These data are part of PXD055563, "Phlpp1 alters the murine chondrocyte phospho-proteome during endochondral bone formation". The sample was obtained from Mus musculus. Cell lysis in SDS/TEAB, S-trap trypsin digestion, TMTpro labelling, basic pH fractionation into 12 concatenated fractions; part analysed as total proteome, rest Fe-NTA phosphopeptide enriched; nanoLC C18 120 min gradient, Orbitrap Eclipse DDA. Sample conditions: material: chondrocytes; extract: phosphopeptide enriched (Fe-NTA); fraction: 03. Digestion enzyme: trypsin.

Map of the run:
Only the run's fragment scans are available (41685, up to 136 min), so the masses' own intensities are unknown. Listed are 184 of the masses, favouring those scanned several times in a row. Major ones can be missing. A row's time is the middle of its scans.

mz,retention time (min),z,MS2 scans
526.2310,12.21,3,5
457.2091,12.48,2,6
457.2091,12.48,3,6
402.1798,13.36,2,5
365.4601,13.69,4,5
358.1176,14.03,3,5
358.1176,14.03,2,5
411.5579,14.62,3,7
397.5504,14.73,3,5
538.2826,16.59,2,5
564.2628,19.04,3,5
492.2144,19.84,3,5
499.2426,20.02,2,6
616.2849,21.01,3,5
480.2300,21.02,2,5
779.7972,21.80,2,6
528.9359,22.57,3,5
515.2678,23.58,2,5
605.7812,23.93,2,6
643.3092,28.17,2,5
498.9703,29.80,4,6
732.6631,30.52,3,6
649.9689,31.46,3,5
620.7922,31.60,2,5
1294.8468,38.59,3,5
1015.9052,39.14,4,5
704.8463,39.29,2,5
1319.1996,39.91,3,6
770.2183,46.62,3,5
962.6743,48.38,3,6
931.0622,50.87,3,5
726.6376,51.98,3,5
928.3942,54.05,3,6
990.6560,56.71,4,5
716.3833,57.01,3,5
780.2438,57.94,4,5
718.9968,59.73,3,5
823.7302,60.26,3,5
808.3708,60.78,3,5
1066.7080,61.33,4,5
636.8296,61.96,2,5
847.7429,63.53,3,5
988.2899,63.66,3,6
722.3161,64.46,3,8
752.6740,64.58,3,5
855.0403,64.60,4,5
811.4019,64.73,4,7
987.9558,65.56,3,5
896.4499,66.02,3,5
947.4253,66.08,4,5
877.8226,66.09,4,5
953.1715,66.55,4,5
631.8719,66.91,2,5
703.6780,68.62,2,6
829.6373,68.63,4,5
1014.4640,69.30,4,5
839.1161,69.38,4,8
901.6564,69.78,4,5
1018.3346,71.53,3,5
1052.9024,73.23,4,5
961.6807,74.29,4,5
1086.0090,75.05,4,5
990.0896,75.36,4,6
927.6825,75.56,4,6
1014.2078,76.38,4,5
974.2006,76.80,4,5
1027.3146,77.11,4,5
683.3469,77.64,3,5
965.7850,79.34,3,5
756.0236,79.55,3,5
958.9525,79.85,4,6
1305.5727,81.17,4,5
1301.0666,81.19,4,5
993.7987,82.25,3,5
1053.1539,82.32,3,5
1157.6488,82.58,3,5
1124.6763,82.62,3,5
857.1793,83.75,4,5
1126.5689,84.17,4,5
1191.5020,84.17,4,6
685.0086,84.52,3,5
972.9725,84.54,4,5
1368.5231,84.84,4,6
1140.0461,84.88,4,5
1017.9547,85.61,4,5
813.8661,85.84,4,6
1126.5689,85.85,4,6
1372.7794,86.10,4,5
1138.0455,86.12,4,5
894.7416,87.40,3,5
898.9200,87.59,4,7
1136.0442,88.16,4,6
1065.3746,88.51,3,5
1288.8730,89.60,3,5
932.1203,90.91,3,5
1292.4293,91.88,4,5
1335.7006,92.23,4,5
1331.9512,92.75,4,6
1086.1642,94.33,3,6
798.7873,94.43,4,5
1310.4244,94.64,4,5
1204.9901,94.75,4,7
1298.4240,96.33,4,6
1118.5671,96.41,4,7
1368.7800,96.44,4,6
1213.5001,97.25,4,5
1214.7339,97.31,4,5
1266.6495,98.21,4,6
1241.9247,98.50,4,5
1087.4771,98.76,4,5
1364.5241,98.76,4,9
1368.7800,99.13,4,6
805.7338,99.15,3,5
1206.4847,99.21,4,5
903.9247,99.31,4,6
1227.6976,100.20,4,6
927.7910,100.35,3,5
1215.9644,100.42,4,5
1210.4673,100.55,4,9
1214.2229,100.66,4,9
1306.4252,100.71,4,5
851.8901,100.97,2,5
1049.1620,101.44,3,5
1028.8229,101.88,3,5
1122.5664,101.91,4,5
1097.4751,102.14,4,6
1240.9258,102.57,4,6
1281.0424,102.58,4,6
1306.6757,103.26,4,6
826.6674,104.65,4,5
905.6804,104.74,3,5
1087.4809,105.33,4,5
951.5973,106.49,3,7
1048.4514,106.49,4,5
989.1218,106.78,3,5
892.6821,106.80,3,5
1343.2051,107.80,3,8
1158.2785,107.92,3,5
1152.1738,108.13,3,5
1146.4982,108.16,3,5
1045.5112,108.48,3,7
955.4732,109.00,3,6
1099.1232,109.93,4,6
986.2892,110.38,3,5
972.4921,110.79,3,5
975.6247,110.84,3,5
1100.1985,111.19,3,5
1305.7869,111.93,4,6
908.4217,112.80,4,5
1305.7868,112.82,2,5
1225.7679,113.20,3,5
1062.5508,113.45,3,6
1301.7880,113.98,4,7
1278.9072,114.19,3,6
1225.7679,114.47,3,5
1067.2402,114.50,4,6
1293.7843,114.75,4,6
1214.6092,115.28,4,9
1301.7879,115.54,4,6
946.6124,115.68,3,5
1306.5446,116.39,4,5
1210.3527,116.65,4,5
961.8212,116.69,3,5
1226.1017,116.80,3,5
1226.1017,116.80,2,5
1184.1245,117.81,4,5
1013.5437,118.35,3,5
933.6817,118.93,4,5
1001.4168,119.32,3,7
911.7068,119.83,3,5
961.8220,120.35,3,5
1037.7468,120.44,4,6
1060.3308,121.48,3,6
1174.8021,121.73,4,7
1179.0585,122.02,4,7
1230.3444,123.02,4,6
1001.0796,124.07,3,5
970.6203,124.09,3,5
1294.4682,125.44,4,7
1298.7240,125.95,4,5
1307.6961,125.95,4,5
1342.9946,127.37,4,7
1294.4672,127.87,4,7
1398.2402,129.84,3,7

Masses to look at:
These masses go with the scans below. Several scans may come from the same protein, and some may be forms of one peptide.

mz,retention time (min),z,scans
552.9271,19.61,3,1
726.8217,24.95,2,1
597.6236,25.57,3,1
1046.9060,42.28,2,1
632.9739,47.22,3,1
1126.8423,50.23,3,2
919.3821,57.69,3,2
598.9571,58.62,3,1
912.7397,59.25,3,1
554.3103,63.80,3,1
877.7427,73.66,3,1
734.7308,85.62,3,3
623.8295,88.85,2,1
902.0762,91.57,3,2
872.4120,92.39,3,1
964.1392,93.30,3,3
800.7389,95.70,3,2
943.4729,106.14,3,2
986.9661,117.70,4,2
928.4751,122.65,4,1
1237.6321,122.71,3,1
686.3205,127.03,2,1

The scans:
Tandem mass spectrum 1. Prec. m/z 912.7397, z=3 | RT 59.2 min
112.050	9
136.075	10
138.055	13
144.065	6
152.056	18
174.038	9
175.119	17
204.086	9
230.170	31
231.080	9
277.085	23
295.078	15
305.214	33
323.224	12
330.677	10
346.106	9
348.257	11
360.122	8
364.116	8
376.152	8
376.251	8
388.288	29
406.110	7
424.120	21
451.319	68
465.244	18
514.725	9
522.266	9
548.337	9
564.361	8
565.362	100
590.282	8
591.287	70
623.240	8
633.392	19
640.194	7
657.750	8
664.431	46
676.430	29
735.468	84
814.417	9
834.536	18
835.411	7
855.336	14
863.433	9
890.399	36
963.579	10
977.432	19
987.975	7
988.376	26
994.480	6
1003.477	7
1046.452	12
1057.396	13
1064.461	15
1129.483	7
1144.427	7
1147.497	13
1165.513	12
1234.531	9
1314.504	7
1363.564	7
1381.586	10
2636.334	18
Annotation: y1 +K[+304.2071] at 451.319, y2 +N at 565.362, y3 +V at 664.431, y4 +A at 735.468, y5 +V at 834.536, y6 +E at 963.579, b1 +[+304.2071]-C[+57.0215] at 465.244, b2 +G at 522.266, b6 at 988.376, y2-17 at 548.337, b3-98 at 591.287, b5-18 at 855.336, b6-98 at 890.399, b7-98 at 977.432, b7-18 at 1057.396, b8-98 at 1064.461, b8-18 at 1144.427, b9-98 at 1165.513, b11-98 at 1381.586, internal EM[+15.9949] at 277.085, internal M[+15.9949]M[+15.9949] at 295.078, internal SEM[+15.9949]-18 at 346.106, internal SEM[+15.9949] at 364.116, internal M[+15.9949]EV at 376.152, internal EM[+15.9949]M[+15.9949]-18 at 406.110, internal EM[+15.9949]M[+15.9949] at 424.120, tag ion at 305.214
Candidates, best first:
1) [+304.2071]-C[+57.0215]GS[+79.9663]PSDSSTSEM[+15.9949]M[+15.9949]EVAVNK[+304.2071] (prob. 0.99)

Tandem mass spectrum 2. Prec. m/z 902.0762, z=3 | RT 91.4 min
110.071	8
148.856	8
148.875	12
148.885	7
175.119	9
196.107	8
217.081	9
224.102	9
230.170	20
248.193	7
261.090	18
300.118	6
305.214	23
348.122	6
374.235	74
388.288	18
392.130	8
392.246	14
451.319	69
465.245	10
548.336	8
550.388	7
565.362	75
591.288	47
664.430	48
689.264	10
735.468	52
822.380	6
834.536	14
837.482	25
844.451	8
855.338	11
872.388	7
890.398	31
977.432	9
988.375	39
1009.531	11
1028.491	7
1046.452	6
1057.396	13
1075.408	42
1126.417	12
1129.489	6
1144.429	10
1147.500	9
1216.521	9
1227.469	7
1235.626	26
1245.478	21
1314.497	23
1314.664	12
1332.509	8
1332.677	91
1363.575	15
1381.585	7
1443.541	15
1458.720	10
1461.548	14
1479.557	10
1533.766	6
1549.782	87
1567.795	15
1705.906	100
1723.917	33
Compared with scan 1, this peptide measures about 31.99 Da lighter. Recurring here: scan 1's b1, b6, y1, y2, y3, y4 and y5.
Annotation: y1 +K[+304.2071] at 451.319, y2 +N at 565.362, y3 +V at 664.430, y4 +A at 735.468, y5 +V at 834.536, b1 +[+304.2071]-C[+57.0215] at 465.245, b3 +GS[+79.9663] at 689.264, b6 +PSD at 988.375, b7 +S at 1075.408, b11 at 1479.557, y2-17 at 548.336, b3-98 at 591.288, b5-18 at 855.338, b6-98 at 890.398, b7-98 at 977.432, b7-18 at 1057.396, b8-18 at 1144.429, b9-18 at 1245.478, b10-18 at 1332.509, b11-98 at 1381.585, b11-18 at 1461.548, internal SE at 217.081, internal EM at 261.090, internal PSD at 300.118, internal SEM at 348.122, internal EMM at 392.130, tag ion at 305.214
Candidates, best first:
1) [+304.2071]-C[+57.0215]GS[+79.9663]PSDSSTSEMMEVAVNK[+304.2071] (prob. 0.99)

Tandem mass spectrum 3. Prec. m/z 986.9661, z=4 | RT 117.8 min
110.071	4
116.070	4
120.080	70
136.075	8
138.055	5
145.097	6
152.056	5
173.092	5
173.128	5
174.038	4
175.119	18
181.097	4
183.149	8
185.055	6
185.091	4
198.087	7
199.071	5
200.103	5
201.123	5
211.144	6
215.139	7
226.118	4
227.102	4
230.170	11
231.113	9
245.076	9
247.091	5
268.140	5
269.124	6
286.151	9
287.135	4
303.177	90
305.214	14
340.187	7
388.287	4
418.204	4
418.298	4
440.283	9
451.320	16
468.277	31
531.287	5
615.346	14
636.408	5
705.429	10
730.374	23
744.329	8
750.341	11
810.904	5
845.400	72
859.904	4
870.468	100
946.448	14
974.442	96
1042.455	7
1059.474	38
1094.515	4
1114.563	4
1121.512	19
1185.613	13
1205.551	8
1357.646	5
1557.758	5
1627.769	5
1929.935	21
Annotation: y1 +R at 175.119, y2 +Q at 303.177, y3 +D at 418.204, y4 +L at 531.287, y7 +PLE at 870.468, y10 +SLD at 1185.613, b1 +[+304.2071]-Y at 468.277, b2 +F at 615.346, b3 +D at 730.374, b4 +D at 845.400, b5 +E at 974.442, b6 +F at 1121.512, y2-17 at 286.151, a1 at 440.283, a5 at 946.448, internal TA-28 at 145.097, internal TA at 173.092, internal SI-28 at 173.128, internal PL-28 at 183.149, internal AQ at 200.103, internal SI at 201.123, internal PL at 211.144, internal IT at 215.139, internal DE at 245.076, internal AQS-18 at 269.124, internal AQS at 287.135, internal PLE at 340.187, immonium F at 120.080, immonium Y at 136.075, tag ion at 305.214
Candidates, best first:
1) [+304.2071]-YFDDEFTAQSITITPPDRY[+79.9663]DSLDPLELDQR (prob. 0.30)
2) [+304.2071]-YFDDEFTAQSITIT[+79.9663]PPDRYDSLDPLELDQR (prob. 0.25)
3) [+304.2071]-YFDDEFTAQS[+79.9663]ITITPPDRYDSLDPLELDQR (prob. 0.15)
4) [+304.2071]-YFDDEFT[+79.9663]AQSITITPPDRYDSLDPLELDQR (prob. 0.10)
These differ only in where the modification sits.

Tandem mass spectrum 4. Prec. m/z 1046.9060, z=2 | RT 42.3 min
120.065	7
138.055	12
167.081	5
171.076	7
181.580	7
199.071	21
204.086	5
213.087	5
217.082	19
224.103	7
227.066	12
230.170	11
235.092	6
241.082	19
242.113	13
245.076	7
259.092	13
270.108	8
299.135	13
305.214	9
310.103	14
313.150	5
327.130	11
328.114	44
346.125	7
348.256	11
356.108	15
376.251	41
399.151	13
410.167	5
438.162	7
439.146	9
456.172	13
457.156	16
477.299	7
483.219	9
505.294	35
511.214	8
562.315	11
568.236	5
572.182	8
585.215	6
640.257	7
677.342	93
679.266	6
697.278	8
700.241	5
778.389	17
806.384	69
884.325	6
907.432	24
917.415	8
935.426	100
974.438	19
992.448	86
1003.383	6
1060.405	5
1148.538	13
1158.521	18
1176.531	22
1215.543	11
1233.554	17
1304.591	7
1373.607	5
Annotation: y1 +T at 120.065, y2 +D at 235.092, b1 +[+304.2071]-A at 376.251, b2 +E at 505.294, b3 +G at 562.315, b4 +D at 677.342, b5 +E at 806.384, b6 +E at 935.426, b7 +G at 992.448, b9 +PS at 1176.531, b10 +G at 1233.554, b11 +A at 1304.591, y2-18 at 217.082, y3-18 at 346.125, y10-98 at 1003.383, y11-98 at 1060.405, b6-18 at 917.415, b7-18 at 974.438, b9-18 at 1158.521, b10-18 at 1215.543, b12-98 at 1373.607, a1 at 348.256, a2 at 477.299, a5 at 778.389, a6 at 907.432, a9 at 1148.538, internal GPS-18 at 224.103, internal DE-18 at 227.066, internal EE-18 at 241.082, internal GPS at 242.113, internal DE at 245.076, internal EE at 259.092, internal GPSG at 299.135, internal PSGA at 313.150, tag ion at 305.214
Candidates, best first:
1) [+304.2071]-AEGDEEGPSGAS[+79.9663]EEEDT (prob. 0.99)

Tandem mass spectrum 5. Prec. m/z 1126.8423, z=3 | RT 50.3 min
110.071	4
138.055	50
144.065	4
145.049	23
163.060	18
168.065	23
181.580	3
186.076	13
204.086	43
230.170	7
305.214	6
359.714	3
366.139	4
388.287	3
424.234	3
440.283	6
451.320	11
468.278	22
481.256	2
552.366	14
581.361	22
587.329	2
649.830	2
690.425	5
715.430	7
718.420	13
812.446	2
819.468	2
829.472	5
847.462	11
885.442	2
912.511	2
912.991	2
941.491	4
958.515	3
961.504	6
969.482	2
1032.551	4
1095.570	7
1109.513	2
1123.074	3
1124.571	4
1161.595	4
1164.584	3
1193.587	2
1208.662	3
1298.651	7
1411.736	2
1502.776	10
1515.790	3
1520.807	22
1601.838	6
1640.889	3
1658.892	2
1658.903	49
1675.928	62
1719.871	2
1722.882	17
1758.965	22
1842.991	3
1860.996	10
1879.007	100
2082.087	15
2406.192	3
Annotation: y1 +K[+304.2071] at 451.320, y2 +T at 552.366, y3 +Y at 715.430, y4 +N at 829.472, y5 +E at 958.515, y6 +H at 1095.570, y7 +I at 1208.662, b1 +[+304.2071]-Y at 468.278, b2 +I at 581.361, b3 +H at 718.420, b3^2+ at 359.714, b4 +E at 847.462, b4^2+ at 424.234, b5 +N at 961.504, b5^2+ at 481.256, b6 +Y at 1124.571, y4-17 at 812.446, y5-17 at 941.491, a1 at 440.283, a3 at 690.425, a4 at 819.468, oxonium HexNAc fragment at 138.055, oxonium HexNAc fragment at 144.065, oxonium HexNAc-2H2O at 168.065, oxonium HexNAc-H2O at 186.076, oxonium HexNAc at 204.086, oxonium HexHexNAc at 366.139, Y0 at 1675.928, Y1 at 1879.007, Y2 at 2082.087, Y4 at 2406.192, immonium H at 110.071, tag ion at 305.214
Candidates, best first:
1) [+304.2071]-YIHEN[+1702.5813]YTK[+304.2071] (prob. 0.90)

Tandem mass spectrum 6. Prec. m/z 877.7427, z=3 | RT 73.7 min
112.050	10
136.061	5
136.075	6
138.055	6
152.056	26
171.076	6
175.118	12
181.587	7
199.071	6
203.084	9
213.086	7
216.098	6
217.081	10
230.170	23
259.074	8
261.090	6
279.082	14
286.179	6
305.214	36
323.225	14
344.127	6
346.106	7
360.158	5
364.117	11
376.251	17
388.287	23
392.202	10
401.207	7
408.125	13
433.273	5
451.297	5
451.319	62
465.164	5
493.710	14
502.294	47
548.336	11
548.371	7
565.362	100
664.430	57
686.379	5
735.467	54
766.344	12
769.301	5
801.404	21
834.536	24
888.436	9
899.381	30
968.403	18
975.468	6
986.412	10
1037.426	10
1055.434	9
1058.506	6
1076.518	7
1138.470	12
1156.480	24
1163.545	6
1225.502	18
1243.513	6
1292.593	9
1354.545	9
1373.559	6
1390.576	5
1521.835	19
Annotation: y1 +K[+304.2071] at 451.319, y2 +N at 565.362, y3 +V at 664.430, y4 +A at 735.467, y5 +V at 834.536, b6 at 899.381, b7 +S at 986.412, y2-17 at 548.336, b8-18 at 1055.434, b9-18 at 1156.480, b10-18 at 1243.513, internal SE-18 at 199.071, internal SE at 217.081, internal ME at 261.090, internal M[+15.9949]M at 279.082, internal SEM[+15.9949]-18 at 346.106, internal MEV at 360.158, internal SEM[+15.9949] at 364.117, internal EM[+15.9949]M at 408.125, internal TSEM[+15.9949] at 465.164, tag ion at 305.214
Candidates, best first:
1) [+304.2071]-C[+47.9847]GSPSDSSTSEM[+15.9949]MEVAVNK[+304.2071] (prob. 0.30)
2) [+304.2071]-C[+47.9847]GSPSDSSTSEMM[+15.9949]EVAVNK[+304.2071] (prob. 0.05)
These differ only in where the modification sits.

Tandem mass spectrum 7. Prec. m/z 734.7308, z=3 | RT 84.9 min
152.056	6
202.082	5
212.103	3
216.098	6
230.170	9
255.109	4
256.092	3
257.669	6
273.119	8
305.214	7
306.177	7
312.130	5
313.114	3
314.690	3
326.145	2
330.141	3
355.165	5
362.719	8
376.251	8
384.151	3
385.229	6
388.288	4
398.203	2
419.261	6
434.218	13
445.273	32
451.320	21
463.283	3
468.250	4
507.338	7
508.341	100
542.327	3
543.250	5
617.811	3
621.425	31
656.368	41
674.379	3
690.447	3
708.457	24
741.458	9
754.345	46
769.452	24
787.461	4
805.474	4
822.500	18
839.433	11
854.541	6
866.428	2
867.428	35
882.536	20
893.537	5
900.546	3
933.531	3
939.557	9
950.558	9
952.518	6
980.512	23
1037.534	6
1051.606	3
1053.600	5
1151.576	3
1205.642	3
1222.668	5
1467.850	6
Annotation: y1 +K[+304.2071] at 451.320, y2 +G at 508.341, y3 +L at 621.425, y4 +S at 708.457, y5 +N at 822.500, y6 +A at 893.537, y7 +G at 950.558, y8 +T at 1051.606, y10 +GN at 1222.668, b1 +[+304.2071]-A at 376.251, b2 +S[+79.9663] at 543.250, b4 +PN at 754.345, b5 +L at 867.428, b6 +I at 980.512, b7 +G at 1037.534, b8 +N at 1151.576, y4-18 at 690.447, y5-17 at 805.474, y7-17 at 933.531, y10-17 at 1205.642, b2-98 at 445.273, b3-98 at 542.327, b4-98 at 656.368, b5-98 at 769.452, b6-98 at 882.536, b7-98 at 939.557, b8-98 at 1053.600, a5 at 839.433, a6 at 952.518, internal NS at 202.082, internal PN at 212.103, internal NT at 216.098, internal GNT-18 at 255.109, internal GNT at 273.119, internal GNTG at 330.141, tag ion at 305.214
Candidates, best first:
1) [+304.2071]-AS[+79.9663]PNLIGNTGANSLGK[+304.2071] (prob. 0.99)

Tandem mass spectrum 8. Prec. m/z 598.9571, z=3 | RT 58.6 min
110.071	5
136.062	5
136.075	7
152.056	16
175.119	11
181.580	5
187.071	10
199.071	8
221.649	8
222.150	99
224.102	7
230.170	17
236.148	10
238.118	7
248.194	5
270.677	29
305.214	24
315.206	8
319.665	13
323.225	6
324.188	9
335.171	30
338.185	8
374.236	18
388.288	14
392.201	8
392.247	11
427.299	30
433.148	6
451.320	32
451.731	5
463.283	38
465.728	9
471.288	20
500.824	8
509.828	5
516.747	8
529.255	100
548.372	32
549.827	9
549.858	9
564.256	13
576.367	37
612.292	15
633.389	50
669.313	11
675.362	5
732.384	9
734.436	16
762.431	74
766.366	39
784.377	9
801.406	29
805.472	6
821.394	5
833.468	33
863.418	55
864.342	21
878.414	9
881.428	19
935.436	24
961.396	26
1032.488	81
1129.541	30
Annotation: y1 +R at 175.119, y5 at 564.256, y8 +GSL at 821.394, y9 +G at 878.414, y10 +G at 935.436, y11 +P at 1032.488, y11^2+ at 516.747, y12 +P at 1129.541, b2-98 at 471.288, tag ion at 305.214
Candidates, best first:
1) [+304.2071]-S[+79.9663]PPPPGGGSLGMNSR (prob. 0.98)
Likely also present: [+304.2071]-SALGEAPPGT[+79.9663]PPC[+57.0215]R [z=3] - b2 at 463.283, y4 at 529.255, b3 at 576.367, b4 at 633.389, b5 at 762.431, b6 at 833.468, y7 at 864.342, y8 at 961.396

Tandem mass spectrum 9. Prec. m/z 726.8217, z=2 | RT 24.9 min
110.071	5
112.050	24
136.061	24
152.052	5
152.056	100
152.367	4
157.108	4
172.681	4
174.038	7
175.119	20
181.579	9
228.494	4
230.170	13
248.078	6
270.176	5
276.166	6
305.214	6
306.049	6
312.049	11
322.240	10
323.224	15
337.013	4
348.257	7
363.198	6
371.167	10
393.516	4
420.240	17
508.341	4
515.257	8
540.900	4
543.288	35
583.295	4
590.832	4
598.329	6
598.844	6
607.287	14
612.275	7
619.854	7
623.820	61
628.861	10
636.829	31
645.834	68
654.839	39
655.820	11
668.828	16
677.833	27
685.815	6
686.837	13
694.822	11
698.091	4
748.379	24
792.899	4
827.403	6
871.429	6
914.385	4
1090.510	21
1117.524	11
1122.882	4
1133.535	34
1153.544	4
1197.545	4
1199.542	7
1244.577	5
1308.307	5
Annotation: y1 +R at 175.119, y2 +T at 276.166, y3 +S at 363.198, y5 +PM[+15.9949] at 607.287, b1 +[+304.2071]-D at 420.240, y1-18 at 157.108, y5-64 at 543.288, b5-98 at 748.379, prec-98^2+ at 677.833, prec-64^2+ at 694.822, tag ion at 305.214
Candidates, best first:
1) [+304.2071]-DASTS[+79.9663]PM[+15.9949]STR (prob. 0.60)
2) [+304.2071]-DAS[+79.9663]TSPM[+15.9949]STR (prob. 0.20)
3) [+304.2071]-DAST[+79.9663]SPM[+15.9949]STR (prob. 0.05)
These differ only in where the modification sits.

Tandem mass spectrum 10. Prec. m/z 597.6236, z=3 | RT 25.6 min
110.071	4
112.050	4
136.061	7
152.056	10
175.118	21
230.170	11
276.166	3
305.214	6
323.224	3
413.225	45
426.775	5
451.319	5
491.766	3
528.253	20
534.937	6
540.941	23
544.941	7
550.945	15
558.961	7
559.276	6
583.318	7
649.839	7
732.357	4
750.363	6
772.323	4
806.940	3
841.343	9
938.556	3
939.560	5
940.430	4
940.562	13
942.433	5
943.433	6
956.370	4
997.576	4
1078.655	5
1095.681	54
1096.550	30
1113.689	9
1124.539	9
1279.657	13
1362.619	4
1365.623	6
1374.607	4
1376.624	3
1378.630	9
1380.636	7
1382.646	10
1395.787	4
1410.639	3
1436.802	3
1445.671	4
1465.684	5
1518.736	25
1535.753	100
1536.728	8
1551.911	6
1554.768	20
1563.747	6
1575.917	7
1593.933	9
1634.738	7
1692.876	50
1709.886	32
Annotation: y1 +R at 175.118, y2 +T at 276.166, y3 +H at 413.225, y4 +D at 528.253, y6 +ED at 772.323, b2^2+ +[+304.2071]-K[+304.2071]D at 426.775, b6 at 1378.630, y7-98 at 841.343, y8-98 at 956.370, b5-98^2+ at 583.318, immonium H at 110.071, tag ion at 305.214
Candidates, best first:
1) [+304.2071]-K[+304.2071]DS[+79.9663]EDDHTR (prob. 0.99)

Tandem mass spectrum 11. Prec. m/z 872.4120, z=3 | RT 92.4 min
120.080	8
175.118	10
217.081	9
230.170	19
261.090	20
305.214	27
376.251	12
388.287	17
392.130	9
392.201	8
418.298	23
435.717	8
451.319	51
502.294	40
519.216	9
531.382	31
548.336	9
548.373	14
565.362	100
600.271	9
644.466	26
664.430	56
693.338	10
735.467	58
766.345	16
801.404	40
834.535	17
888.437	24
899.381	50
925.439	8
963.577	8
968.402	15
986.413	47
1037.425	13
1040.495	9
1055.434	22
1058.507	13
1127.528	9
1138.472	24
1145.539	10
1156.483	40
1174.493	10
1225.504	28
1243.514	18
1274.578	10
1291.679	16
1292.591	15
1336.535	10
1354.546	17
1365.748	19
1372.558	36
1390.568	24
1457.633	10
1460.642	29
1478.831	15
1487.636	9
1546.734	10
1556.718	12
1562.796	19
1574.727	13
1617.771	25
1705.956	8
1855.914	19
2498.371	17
Compared with scan 2, the neutral mass is about 88.99 Da lighter. Recurring here: scan 2's y1, y2, y3, y4 and y5. Shifted by that mass: scan 2's b7 to 986.413, b11 to 1390.568.
Annotation: y1 +K[+304.2071] at 451.319, y2 +N at 565.362, y3 +V at 664.430, y4 +A at 735.467, y5 +V at 834.535, y6 +E at 963.577, b7 at 986.413, b9 +ST at 1174.493, b11 +SE at 1390.568, y2-17 at 548.336, b7-18 at 968.402, b8-18 at 1055.434, b9-18 at 1156.483, b10-18 at 1243.514, b11-18 at 1372.558, internal SE at 217.081, internal EM at 261.090, internal EMM at 392.130, tag ion at 305.214
Candidates, best first:
1) [+304.2071]-C[+47.9847]GSPSDSSTSEMMEVAVNK[+304.2071] (prob. 0.85)

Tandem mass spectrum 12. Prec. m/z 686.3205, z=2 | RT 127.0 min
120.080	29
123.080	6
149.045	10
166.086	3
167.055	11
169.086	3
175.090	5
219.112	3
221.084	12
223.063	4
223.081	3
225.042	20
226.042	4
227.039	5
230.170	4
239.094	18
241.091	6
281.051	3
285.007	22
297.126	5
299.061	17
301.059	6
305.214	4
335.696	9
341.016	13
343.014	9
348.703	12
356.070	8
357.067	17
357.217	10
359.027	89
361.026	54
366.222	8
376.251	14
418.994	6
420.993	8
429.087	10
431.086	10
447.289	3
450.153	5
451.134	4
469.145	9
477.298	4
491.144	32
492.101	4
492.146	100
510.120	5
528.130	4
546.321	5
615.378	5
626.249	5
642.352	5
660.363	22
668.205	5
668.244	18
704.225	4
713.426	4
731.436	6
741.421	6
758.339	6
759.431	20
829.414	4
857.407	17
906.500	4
Annotation: b1 +[+304.2071]-A at 376.251, b2 +A at 447.289, b5 +S[+79.9663]GS at 758.339, b5-98 at 660.363, tag ion at 305.214
Candidates, best first:
1) [+304.2071]-AAS[+79.9663]GSGSTHGR (prob. 0.55)
2) [+304.2071]-AASGS[+79.9663]GSTHGR (prob. 0.30)
These differ only in where the modification sits.

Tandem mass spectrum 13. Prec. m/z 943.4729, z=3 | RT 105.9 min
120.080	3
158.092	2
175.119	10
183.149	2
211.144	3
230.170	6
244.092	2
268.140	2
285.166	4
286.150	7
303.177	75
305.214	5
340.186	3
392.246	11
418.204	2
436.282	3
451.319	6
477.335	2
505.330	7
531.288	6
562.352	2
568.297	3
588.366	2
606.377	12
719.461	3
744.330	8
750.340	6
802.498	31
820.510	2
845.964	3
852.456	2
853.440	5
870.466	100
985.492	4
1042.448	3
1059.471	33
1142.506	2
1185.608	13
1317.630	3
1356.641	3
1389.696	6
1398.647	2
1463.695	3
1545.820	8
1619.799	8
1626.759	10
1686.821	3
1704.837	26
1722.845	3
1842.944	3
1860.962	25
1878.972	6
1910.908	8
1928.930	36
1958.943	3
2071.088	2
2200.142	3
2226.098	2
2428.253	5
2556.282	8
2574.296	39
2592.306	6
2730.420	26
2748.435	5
Annotation: y1 +R at 175.119, y2 +Q at 303.177, y3 +D at 418.204, y4 +L at 531.288, y7 +PLE at 870.466, y8 +D at 985.492, y10 +SL at 1185.608, y12 +YD at 1463.695, y13 +R at 1619.799, y16 +PPD at 1928.930, b1 +[+304.2071]-S at 392.246, b2 +I at 505.330, b3 +T at 606.377, b4 +I at 719.461, b14 at 1958.943, y1-17 at 158.092, y2-18 at 285.166, y2-17 at 286.150, y7-18 at 852.456, y7-17 at 853.440, y16-18 at 1910.908, y19-98 at 2226.098, b3-18 at 588.366, b5-98 at 802.498, b11-98 at 1545.820, b11-17 at 1626.759, b14-98 at 1860.962, b16-98 at 2071.088, b17-98 at 2200.142, b19-98 at 2428.253, a2 at 477.335, internal PL-28 at 183.149, internal PL at 211.144, internal DQ at 244.092, internal PLE at 340.186, internal PLELD at 568.297, internal PPDRYD at 744.330, tag ion at 305.214
Candidates, best first:
1) [+304.2071]-SITIT[+79.9663]PPDRYDSLDPLELDQR (prob. 0.99)

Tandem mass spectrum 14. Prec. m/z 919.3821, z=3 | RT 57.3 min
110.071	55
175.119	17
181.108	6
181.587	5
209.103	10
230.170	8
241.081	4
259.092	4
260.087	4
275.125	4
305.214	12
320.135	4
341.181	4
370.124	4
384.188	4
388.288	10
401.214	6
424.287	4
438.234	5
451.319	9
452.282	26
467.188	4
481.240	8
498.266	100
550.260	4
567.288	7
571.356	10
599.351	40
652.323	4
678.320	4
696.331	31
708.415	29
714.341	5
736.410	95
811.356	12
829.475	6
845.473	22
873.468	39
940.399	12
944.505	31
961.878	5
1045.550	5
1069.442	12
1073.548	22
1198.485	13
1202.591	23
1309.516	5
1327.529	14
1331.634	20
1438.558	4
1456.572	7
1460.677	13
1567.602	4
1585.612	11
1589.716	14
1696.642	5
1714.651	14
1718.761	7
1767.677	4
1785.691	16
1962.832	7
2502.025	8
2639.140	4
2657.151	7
Annotation: y1 +R at 175.119, y3 +PE at 401.214, y4 +P at 498.266, b1 +[+304.2071]-F at 452.282, b2 +F at 599.351, b3 +H at 736.410, b4 +H at 873.468, b5 +A at 944.505, b6 +E at 1073.548, b7 +E at 1202.591, b8 +E at 1331.634, b9 +E at 1460.677, b10 +E at 1589.716, b11 +E at 1718.761, b13 +ED at 1962.832, y3-17 at 384.188, y4-17 at 481.240, y5-98 at 567.288, y6-98 at 696.331, y7-98 at 811.356, y8-98 at 940.399, y9-98 at 1069.442, y10-98 at 1198.485, y11-98 at 1327.529, y12-98 at 1456.572, y13-98 at 1585.612, y14-98 at 1714.651, y15-98 at 1785.691, y16-98^2+ at 961.878, a1 at 424.287, a2 at 571.356, a3 at 708.415, a4 at 845.473, a6 at 1045.550, internal HA-28 at 181.108, internal HA at 209.103, internal EE-18 at 241.081, internal EE at 259.092, internal HH at 275.125, internal HAEE at 467.188, immonium H at 110.071, tag ion at 305.214
Candidates, best first:
1) [+304.2071]-FFHHAEEEEEEEDES[+79.9663]PPER (prob. 0.99)

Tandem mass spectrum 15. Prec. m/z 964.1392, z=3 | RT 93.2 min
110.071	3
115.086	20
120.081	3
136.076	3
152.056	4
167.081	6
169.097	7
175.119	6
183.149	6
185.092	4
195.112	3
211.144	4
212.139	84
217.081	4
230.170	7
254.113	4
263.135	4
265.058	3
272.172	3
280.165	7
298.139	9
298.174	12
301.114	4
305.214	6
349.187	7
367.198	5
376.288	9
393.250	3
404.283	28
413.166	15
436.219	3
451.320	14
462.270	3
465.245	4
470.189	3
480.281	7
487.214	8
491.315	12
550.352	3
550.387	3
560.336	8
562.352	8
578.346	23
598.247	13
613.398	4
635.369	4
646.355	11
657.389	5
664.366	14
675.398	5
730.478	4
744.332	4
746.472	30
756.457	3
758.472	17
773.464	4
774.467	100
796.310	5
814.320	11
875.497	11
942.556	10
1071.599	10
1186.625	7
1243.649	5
Annotation: none made
Candidates, best first: no peptide assigned

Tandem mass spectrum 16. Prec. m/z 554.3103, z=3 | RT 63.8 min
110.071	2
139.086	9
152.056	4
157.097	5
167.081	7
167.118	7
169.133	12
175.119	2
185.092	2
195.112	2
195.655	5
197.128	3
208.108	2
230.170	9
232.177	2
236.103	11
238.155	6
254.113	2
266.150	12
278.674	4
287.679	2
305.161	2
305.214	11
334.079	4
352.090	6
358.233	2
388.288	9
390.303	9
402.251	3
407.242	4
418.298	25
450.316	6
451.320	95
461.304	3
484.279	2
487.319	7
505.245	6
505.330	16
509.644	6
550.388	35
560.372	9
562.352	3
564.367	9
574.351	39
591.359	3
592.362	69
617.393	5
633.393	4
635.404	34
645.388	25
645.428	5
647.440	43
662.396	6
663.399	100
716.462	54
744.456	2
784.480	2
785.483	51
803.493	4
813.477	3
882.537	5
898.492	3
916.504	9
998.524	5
Annotation: y1 +K[+304.2071] at 451.320, y2 +V at 550.388, y3 +P at 647.440, y6 +PSS[+79.9663] at 998.524, b1 +[+304.2071]-I at 418.298, b2 +S at 505.330, b3 +S at 592.362, b4 +A at 663.399, y4-98 at 716.462, y5-98 at 803.493, y5-98^2+ at 402.251, b2-18 at 487.319, b3-18 at 574.351, b4-18 at 645.388, b7-98 at 916.504, a1 at 390.303, a3 at 564.367, a4 at 635.404, internal PS-28 at 157.097, internal PS-18 at 167.081, internal PV-28 at 169.133, internal PS at 185.092, internal PV at 197.128, internal PSS[+79.9663]-18 at 334.079, internal PSS[+79.9663] at 352.090, tag ion at 305.214
Candidates, best first:
1) [+304.2071]-ISSAPSS[+79.9663]PVK[+304.2071] (prob. 0.95)

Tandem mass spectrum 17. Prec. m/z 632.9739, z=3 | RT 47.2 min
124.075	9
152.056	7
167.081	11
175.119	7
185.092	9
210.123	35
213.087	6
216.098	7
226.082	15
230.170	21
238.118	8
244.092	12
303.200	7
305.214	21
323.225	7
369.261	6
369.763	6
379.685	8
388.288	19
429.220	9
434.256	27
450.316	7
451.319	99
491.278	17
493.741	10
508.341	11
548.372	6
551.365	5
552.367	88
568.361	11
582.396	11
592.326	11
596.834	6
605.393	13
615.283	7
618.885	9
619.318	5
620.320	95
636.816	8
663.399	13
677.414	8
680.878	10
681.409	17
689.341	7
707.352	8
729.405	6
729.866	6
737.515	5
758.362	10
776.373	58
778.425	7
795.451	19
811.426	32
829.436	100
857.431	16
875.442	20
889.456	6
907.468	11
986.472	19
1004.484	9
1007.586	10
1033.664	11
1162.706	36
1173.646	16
Annotation: y1 +K[+304.2071] at 451.319, y2 +T at 552.367, y3 +E at 681.409, y4 +N at 795.451, b1 +[+304.2071]-E at 434.256, b2 +G at 491.278, b3 +E at 620.320, b4 +S at 707.352, y3-18 at 663.399, y4-17 at 778.425, y5-17 at 907.468, b4-18 at 689.341, b5-98 at 776.373, b6-98 at 875.442, b7-98 at 1004.484, a3 at 592.326, internal EN-28 at 216.098, internal EN-18 at 226.082, internal EN at 244.092, tag ion at 305.214
Candidates, best first:
1) [+304.2071]-EGESS[+79.9663]VENETK[+304.2071] (prob. 0.95)
2) [+304.2071]-EGES[+79.9663]SVENETK[+304.2071] (prob. 0.05)
These differ only in where the modification sits.

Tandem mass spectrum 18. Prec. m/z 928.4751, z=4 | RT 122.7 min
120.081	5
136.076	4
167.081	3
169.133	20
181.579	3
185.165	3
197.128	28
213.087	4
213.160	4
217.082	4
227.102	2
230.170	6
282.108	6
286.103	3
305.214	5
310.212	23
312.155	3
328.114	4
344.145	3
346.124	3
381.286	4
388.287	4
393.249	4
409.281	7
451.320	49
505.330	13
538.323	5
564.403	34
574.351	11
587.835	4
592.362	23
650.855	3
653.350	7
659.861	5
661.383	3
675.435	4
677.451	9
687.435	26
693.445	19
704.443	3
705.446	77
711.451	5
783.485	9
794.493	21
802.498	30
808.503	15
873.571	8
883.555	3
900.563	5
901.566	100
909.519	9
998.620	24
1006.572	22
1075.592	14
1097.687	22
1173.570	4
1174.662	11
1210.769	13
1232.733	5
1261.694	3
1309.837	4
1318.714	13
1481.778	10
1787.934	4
Annotation: y1 +K[+304.2071] at 451.320, y2 +L at 564.403, y3 +E at 693.445, y4 +T at 794.493, y5 +D at 909.519, y6 +P at 1006.572, y7 +S[+79.9663] at 1173.570, b2 +[+304.2071]-SI at 505.330, b3 +S at 592.362, b4 +L at 705.446, b5 +P at 802.498, b6 +V at 901.566, b7 +P at 998.620, b8 +V at 1097.687, b9 +L at 1210.769, b10 +V at 1309.837, y3-18 at 675.435, y7-98 at 1075.592, y8-98 at 1174.662, y8-98^2+ at 587.835, y9-98 at 1261.694, y10-98 at 1318.714, y10-98^2+ at 659.861, y11-98 at 1481.778, b3-18 at 574.351, b4-18 at 687.435, b6-18 at 883.555, a4 at 677.451, a6 at 873.571, internal PV-28 at 169.133, internal VL-28 at 185.165, internal PV at 197.128, internal PD at 213.087, internal VL at 213.160, internal DT at 217.082, internal LPV at 310.212, internal EDT-18 at 328.114, internal VED at 344.145, internal EDT at 346.124, internal PVPV at 393.249, internal VPVL at 409.281, internal PVLVE at 538.323, internal PVLVED at 653.350, immonium Y at 136.076, tag ion at 305.214
Candidates, best first:
1) [+304.2071]-SISLPVPVLVEDTSSSSEYGSVS[+79.9663]PDTELK[+304.2071] (prob. 0.99)

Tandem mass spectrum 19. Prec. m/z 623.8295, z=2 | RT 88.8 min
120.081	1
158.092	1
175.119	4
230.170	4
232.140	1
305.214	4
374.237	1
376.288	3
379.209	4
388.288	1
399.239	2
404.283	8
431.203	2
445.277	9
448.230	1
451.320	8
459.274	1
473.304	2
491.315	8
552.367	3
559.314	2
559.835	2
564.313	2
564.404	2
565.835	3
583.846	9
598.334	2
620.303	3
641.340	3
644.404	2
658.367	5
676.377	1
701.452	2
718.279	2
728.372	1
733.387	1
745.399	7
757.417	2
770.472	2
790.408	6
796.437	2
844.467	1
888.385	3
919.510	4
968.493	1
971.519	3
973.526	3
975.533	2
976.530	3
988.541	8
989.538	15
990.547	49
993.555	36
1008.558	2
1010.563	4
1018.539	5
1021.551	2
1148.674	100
Annotation: y1 +R at 175.119, y2 +G at 232.140, y3 +F at 379.209, b1 +[+304.2071]-V at 404.283, b2 +S at 491.315, b4 +PL at 701.452, y1-17 at 158.092, y4-98 at 448.230, y6-98 at 658.367, y7-98 at 745.399, b2-18 at 473.304, b5-98 at 770.472, a1 at 376.288, immonium F at 120.081, tag ion at 305.214
Candidates, best first:
1) [+304.2071]-VSPLS[+79.9663]FGR (prob. 0.90)

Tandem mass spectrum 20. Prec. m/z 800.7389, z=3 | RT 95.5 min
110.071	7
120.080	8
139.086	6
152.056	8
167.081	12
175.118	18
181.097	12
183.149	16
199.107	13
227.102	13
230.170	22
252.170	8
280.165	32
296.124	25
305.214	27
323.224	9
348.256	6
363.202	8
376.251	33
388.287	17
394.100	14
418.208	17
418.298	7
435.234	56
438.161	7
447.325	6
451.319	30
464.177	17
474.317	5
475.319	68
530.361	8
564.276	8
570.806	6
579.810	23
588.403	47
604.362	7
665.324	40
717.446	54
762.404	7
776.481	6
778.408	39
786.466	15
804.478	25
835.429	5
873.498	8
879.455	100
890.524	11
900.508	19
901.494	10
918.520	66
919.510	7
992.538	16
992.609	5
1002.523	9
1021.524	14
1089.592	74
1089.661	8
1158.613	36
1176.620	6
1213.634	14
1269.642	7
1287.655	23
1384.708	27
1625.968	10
Annotation: y1 +R at 175.118, y3 +PY at 435.234, y4 +E at 564.276, y5 +T at 665.324, y6 +I at 778.408, y7 +T at 879.455, y8 +I at 992.538, y9 +P at 1089.592, b1 +[+304.2071]-A at 376.251, b2 +V at 475.319, b3 +L at 588.403, b4 +E at 717.446, b5 +S at 804.478, b6 +N at 918.520, y3-17 at 418.208, y10-98 at 1158.613, y10-98^2+ at 579.810, y11-98 at 1287.655, y12-98 at 1384.708, b5-18 at 786.466, b6-18 at 900.508, b6-17 at 901.494, b9-98 at 1213.634, a1 at 348.256, a2 at 447.325, a5 at 776.481, a6 at 890.524, internal PE-28 at 199.107, internal PE at 227.102, internal PES[+79.9663] at 394.100, tag ion at 305.214
Candidates, best first:
1) [+304.2071]-AVLESNPES[+79.9663]PITITEPYR (prob. 0.99)

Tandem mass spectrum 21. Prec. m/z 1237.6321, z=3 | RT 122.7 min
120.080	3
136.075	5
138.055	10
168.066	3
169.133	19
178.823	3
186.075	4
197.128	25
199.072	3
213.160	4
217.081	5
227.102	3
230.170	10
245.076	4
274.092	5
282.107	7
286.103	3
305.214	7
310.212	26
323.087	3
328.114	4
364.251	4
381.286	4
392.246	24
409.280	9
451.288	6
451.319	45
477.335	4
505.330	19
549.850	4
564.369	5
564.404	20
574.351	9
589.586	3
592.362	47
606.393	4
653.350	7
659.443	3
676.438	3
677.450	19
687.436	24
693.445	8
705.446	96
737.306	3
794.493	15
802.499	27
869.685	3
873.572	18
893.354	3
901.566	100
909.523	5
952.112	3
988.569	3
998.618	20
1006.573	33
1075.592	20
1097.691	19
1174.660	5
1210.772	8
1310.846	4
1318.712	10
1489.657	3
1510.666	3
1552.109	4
Same neutral mass as scan 18, at another charge and at about the same time. Shared peaks include scan 18's b8, b9, y1, y2, y3, y4, y5 and y6.
Annotation: y1 +K[+304.2071] at 451.319, y2 +L at 564.404, y3 +E at 693.445, y4 +T at 794.493, y5 +D at 909.523, y6 +P at 1006.573, b1 +[+304.2071]-S at 392.246, b2 +I at 505.330, b3 +S at 592.362, b4 +L at 705.446, b5 +P at 802.499, b6 +V at 901.566, b7 +P at 998.618, b8 +V at 1097.691, b9 +L at 1210.772, y6-18 at 988.569, y7-98 at 1075.592, y8-98 at 1174.660, y10-98 at 1318.712, b3-18 at 574.351, b4-18 at 687.436, a1 at 364.251, a2 at 477.335, a3 at 564.369, a4 at 677.450, a6 at 873.572, internal PV-28 at 169.133, internal PV at 197.128, internal DT-18 at 199.072, internal VL at 213.160, internal DT at 217.081, internal ED at 245.076, internal LPV at 310.212, internal VPVL at 409.280, internal PVLVED at 653.350, immonium Y at 136.075, tag ion at 305.214
Candidates, best first:
1) [+304.2071]-SISLPVPVLVEDTSSSSEYGSVS[+79.9663]PDTELK[+304.2071] (prob. 0.99)

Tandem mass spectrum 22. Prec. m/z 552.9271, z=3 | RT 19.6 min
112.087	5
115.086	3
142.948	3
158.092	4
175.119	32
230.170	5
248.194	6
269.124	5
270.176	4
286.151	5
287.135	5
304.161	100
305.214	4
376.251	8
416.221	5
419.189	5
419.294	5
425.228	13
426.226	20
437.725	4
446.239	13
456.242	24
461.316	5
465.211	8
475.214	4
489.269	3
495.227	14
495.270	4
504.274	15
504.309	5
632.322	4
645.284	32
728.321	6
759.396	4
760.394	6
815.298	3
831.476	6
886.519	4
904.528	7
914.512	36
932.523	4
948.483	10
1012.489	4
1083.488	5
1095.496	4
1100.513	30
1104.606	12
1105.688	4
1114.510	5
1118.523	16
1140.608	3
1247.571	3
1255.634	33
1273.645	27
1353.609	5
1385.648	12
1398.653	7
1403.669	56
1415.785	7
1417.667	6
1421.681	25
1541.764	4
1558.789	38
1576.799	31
Annotation: y1 +R at 175.119, y2 +E at 304.161, y3 +D at 419.189, y5 +PE at 645.284, b1 +[+304.2071]-A at 376.251, b2 +Q at 504.309, b5 +NGR at 831.476, b6 +T[+79.9663] at 1012.489, b9 +PED at 1353.609, y1-17 at 158.092, y2-18 at 286.151, y2-17 at 287.135, y6-98 at 728.321, b6-98 at 914.512, b8-98 at 1140.608, b9-98 at 1255.634, immonium R-17 at 112.087, tag ion at 305.214
Candidates, best first:
1) [+304.2071]-AQNGRT[+79.9663]PEDER (prob. 0.99)

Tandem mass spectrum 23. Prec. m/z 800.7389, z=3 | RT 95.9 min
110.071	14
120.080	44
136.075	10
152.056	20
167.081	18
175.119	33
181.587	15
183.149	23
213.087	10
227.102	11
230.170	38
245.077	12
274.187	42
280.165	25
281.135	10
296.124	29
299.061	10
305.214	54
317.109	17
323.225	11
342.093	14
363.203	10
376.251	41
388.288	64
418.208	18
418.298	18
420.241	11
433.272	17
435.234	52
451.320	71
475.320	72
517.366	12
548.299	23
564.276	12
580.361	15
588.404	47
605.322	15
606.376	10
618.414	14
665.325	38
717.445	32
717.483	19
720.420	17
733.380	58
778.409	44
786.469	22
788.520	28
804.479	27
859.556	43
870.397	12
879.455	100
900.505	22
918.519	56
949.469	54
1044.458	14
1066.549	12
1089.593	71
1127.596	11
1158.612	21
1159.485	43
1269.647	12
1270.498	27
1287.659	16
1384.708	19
Same precursor as scan 20 and at about the same time. Shared peaks include scan 20's b6, y1, y3, y4, y5, y6, y7 and y9.
Annotation: y1 +R at 175.119, y3 +PY at 435.234, y4 +E at 564.276, y5 +T at 665.325, y6 +I at 778.409, y7 +T at 879.455, y9 +PI at 1089.593, b1 +[+304.2071]-A at 376.251, b2 +V at 475.320, b3 +L at 588.404, b4 +E at 717.445, b5 +S at 804.479, b6 +N at 918.519, y3-17 at 418.208, y10-98 at 1158.612, y11-98 at 1287.659, y12-98 at 1384.708, b5-18 at 786.469, b6-18 at 900.505, b8-17 at 1127.596, internal PE at 227.102, immonium Y at 136.075, tag ion at 305.214
Candidates, best first:
1) [+304.2071]-AVLESNPES[+79.9663]PITITEPYR (prob. 0.99)

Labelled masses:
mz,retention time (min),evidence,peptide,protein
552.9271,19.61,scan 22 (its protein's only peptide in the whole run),[+304.2071]-AQNGRT[+79.9663]PEDER,Atf3 (rests on one peptide)
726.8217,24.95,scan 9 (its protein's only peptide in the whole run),[+304.2071]-DASTS[+79.9663]PM[+15.9949]STR (site uncertain),Kiaa1328 (rests on one peptide)
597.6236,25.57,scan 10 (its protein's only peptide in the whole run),[+304.2071]-K[+304.2071]DS[+79.9663]EDDHTR,Nhsl1 (rests on one peptide)
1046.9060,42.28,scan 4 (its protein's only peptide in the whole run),[+304.2071]-AEGDEEGPSGAS[+79.9663]EEEDT,Trim44 (rests on one peptide)
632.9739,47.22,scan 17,[+304.2071]-EGESS[+79.9663]VENETK[+304.2071] (site uncertain),Cavin2
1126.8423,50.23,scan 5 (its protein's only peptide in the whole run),[+304.2071]-YIHEN[+1702.5813]YTK[+304.2071],Plod1 (rests on one peptide)
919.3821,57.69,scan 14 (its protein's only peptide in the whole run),[+304.2071]-FFHHAEEEEEEEDES[+79.9663]PPER,Ppip5k2 (rests on one peptide)
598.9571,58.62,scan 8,[+304.2071]-S[+79.9663]PPPPGGGSLGMNSR,Mef2a
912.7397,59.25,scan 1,[+304.2071]-C[+57.0215]GS[+79.9663]PSDSSTSEM[+15.9949]M[+15.9949]EVAVNK[+304.2071],Akt2
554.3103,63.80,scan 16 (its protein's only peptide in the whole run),[+304.2071]-ISSAPSS[+79.9663]PVK[+304.2071],E2f8 (rests on one peptide)
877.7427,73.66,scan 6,[+304.2071]-C[+47.9847]GSPSDSSTSEM[+15.9949]MEVAVNK[+304.2071] (only a guess),"Akt2, if the peptide is right"
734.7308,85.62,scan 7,[+304.2071]-AS[+79.9663]PNLIGNTGANSLGK[+304.2071],Mef2a
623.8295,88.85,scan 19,[+304.2071]-VSPLS[+79.9663]FGR,Cavin2
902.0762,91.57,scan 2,[+304.2071]-C[+57.0215]GS[+79.9663]PSDSSTSEMMEVAVNK[+304.2071],Akt2
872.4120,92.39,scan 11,[+304.2071]-C[+47.9847]GSPSDSSTSEMMEVAVNK[+304.2071],Akt2
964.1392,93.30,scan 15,unknown,-
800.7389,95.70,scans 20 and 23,[+304.2071]-AVLESNPES[+79.9663]PITITEPYR,Gemin5
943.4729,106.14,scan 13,[+304.2071]-SITIT[+79.9663]PPDRYDSLDPLELDQR,Akt2
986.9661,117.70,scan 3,[+304.2071]-YFDDEFTAQSITITPPDRY[+79.9663]DSLDPLELDQR (only a guess),"Akt2, if the peptide is right"
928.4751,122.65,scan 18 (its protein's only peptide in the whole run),[+304.2071]-SISLPVPVLVEDTSSSSEYGSVS[+79.9663]PDTELK[+304.2071],Map3k5 (rests on one peptide)
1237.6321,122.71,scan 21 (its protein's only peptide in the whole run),[+304.2071]-SISLPVPVLVEDTSSSSEYGSVS[+79.9663]PDTELK[+304.2071],Map3k5 (rests on one peptide)
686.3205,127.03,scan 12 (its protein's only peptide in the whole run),[+304.2071]-AAS[+79.9663]GSGSTHGR (site uncertain),Kcnt1 (rests on one peptide)

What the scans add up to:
- Scans 1, 2, 11 and 13: 2 peptides of RAC-beta serine/threonine-protein kinase (Akt2, Q60823). These scans cover residues 124-142 and 447-467 of its 481 residues. Scans 3 and 6 may belong here too.
- Scans 7 and 8: 2 peptides of Myocyte-specific enhancer factor 2A (Mef2a, Q60929). These scans cover residues 232-247 and 253-267 of its 498 residues.
- Scans 17 and 19: 2 peptides of Caveolae-associated protein 2 (Cavin2, Q63918). These scans cover residues 292-299 and 304-314 of its 418 residues.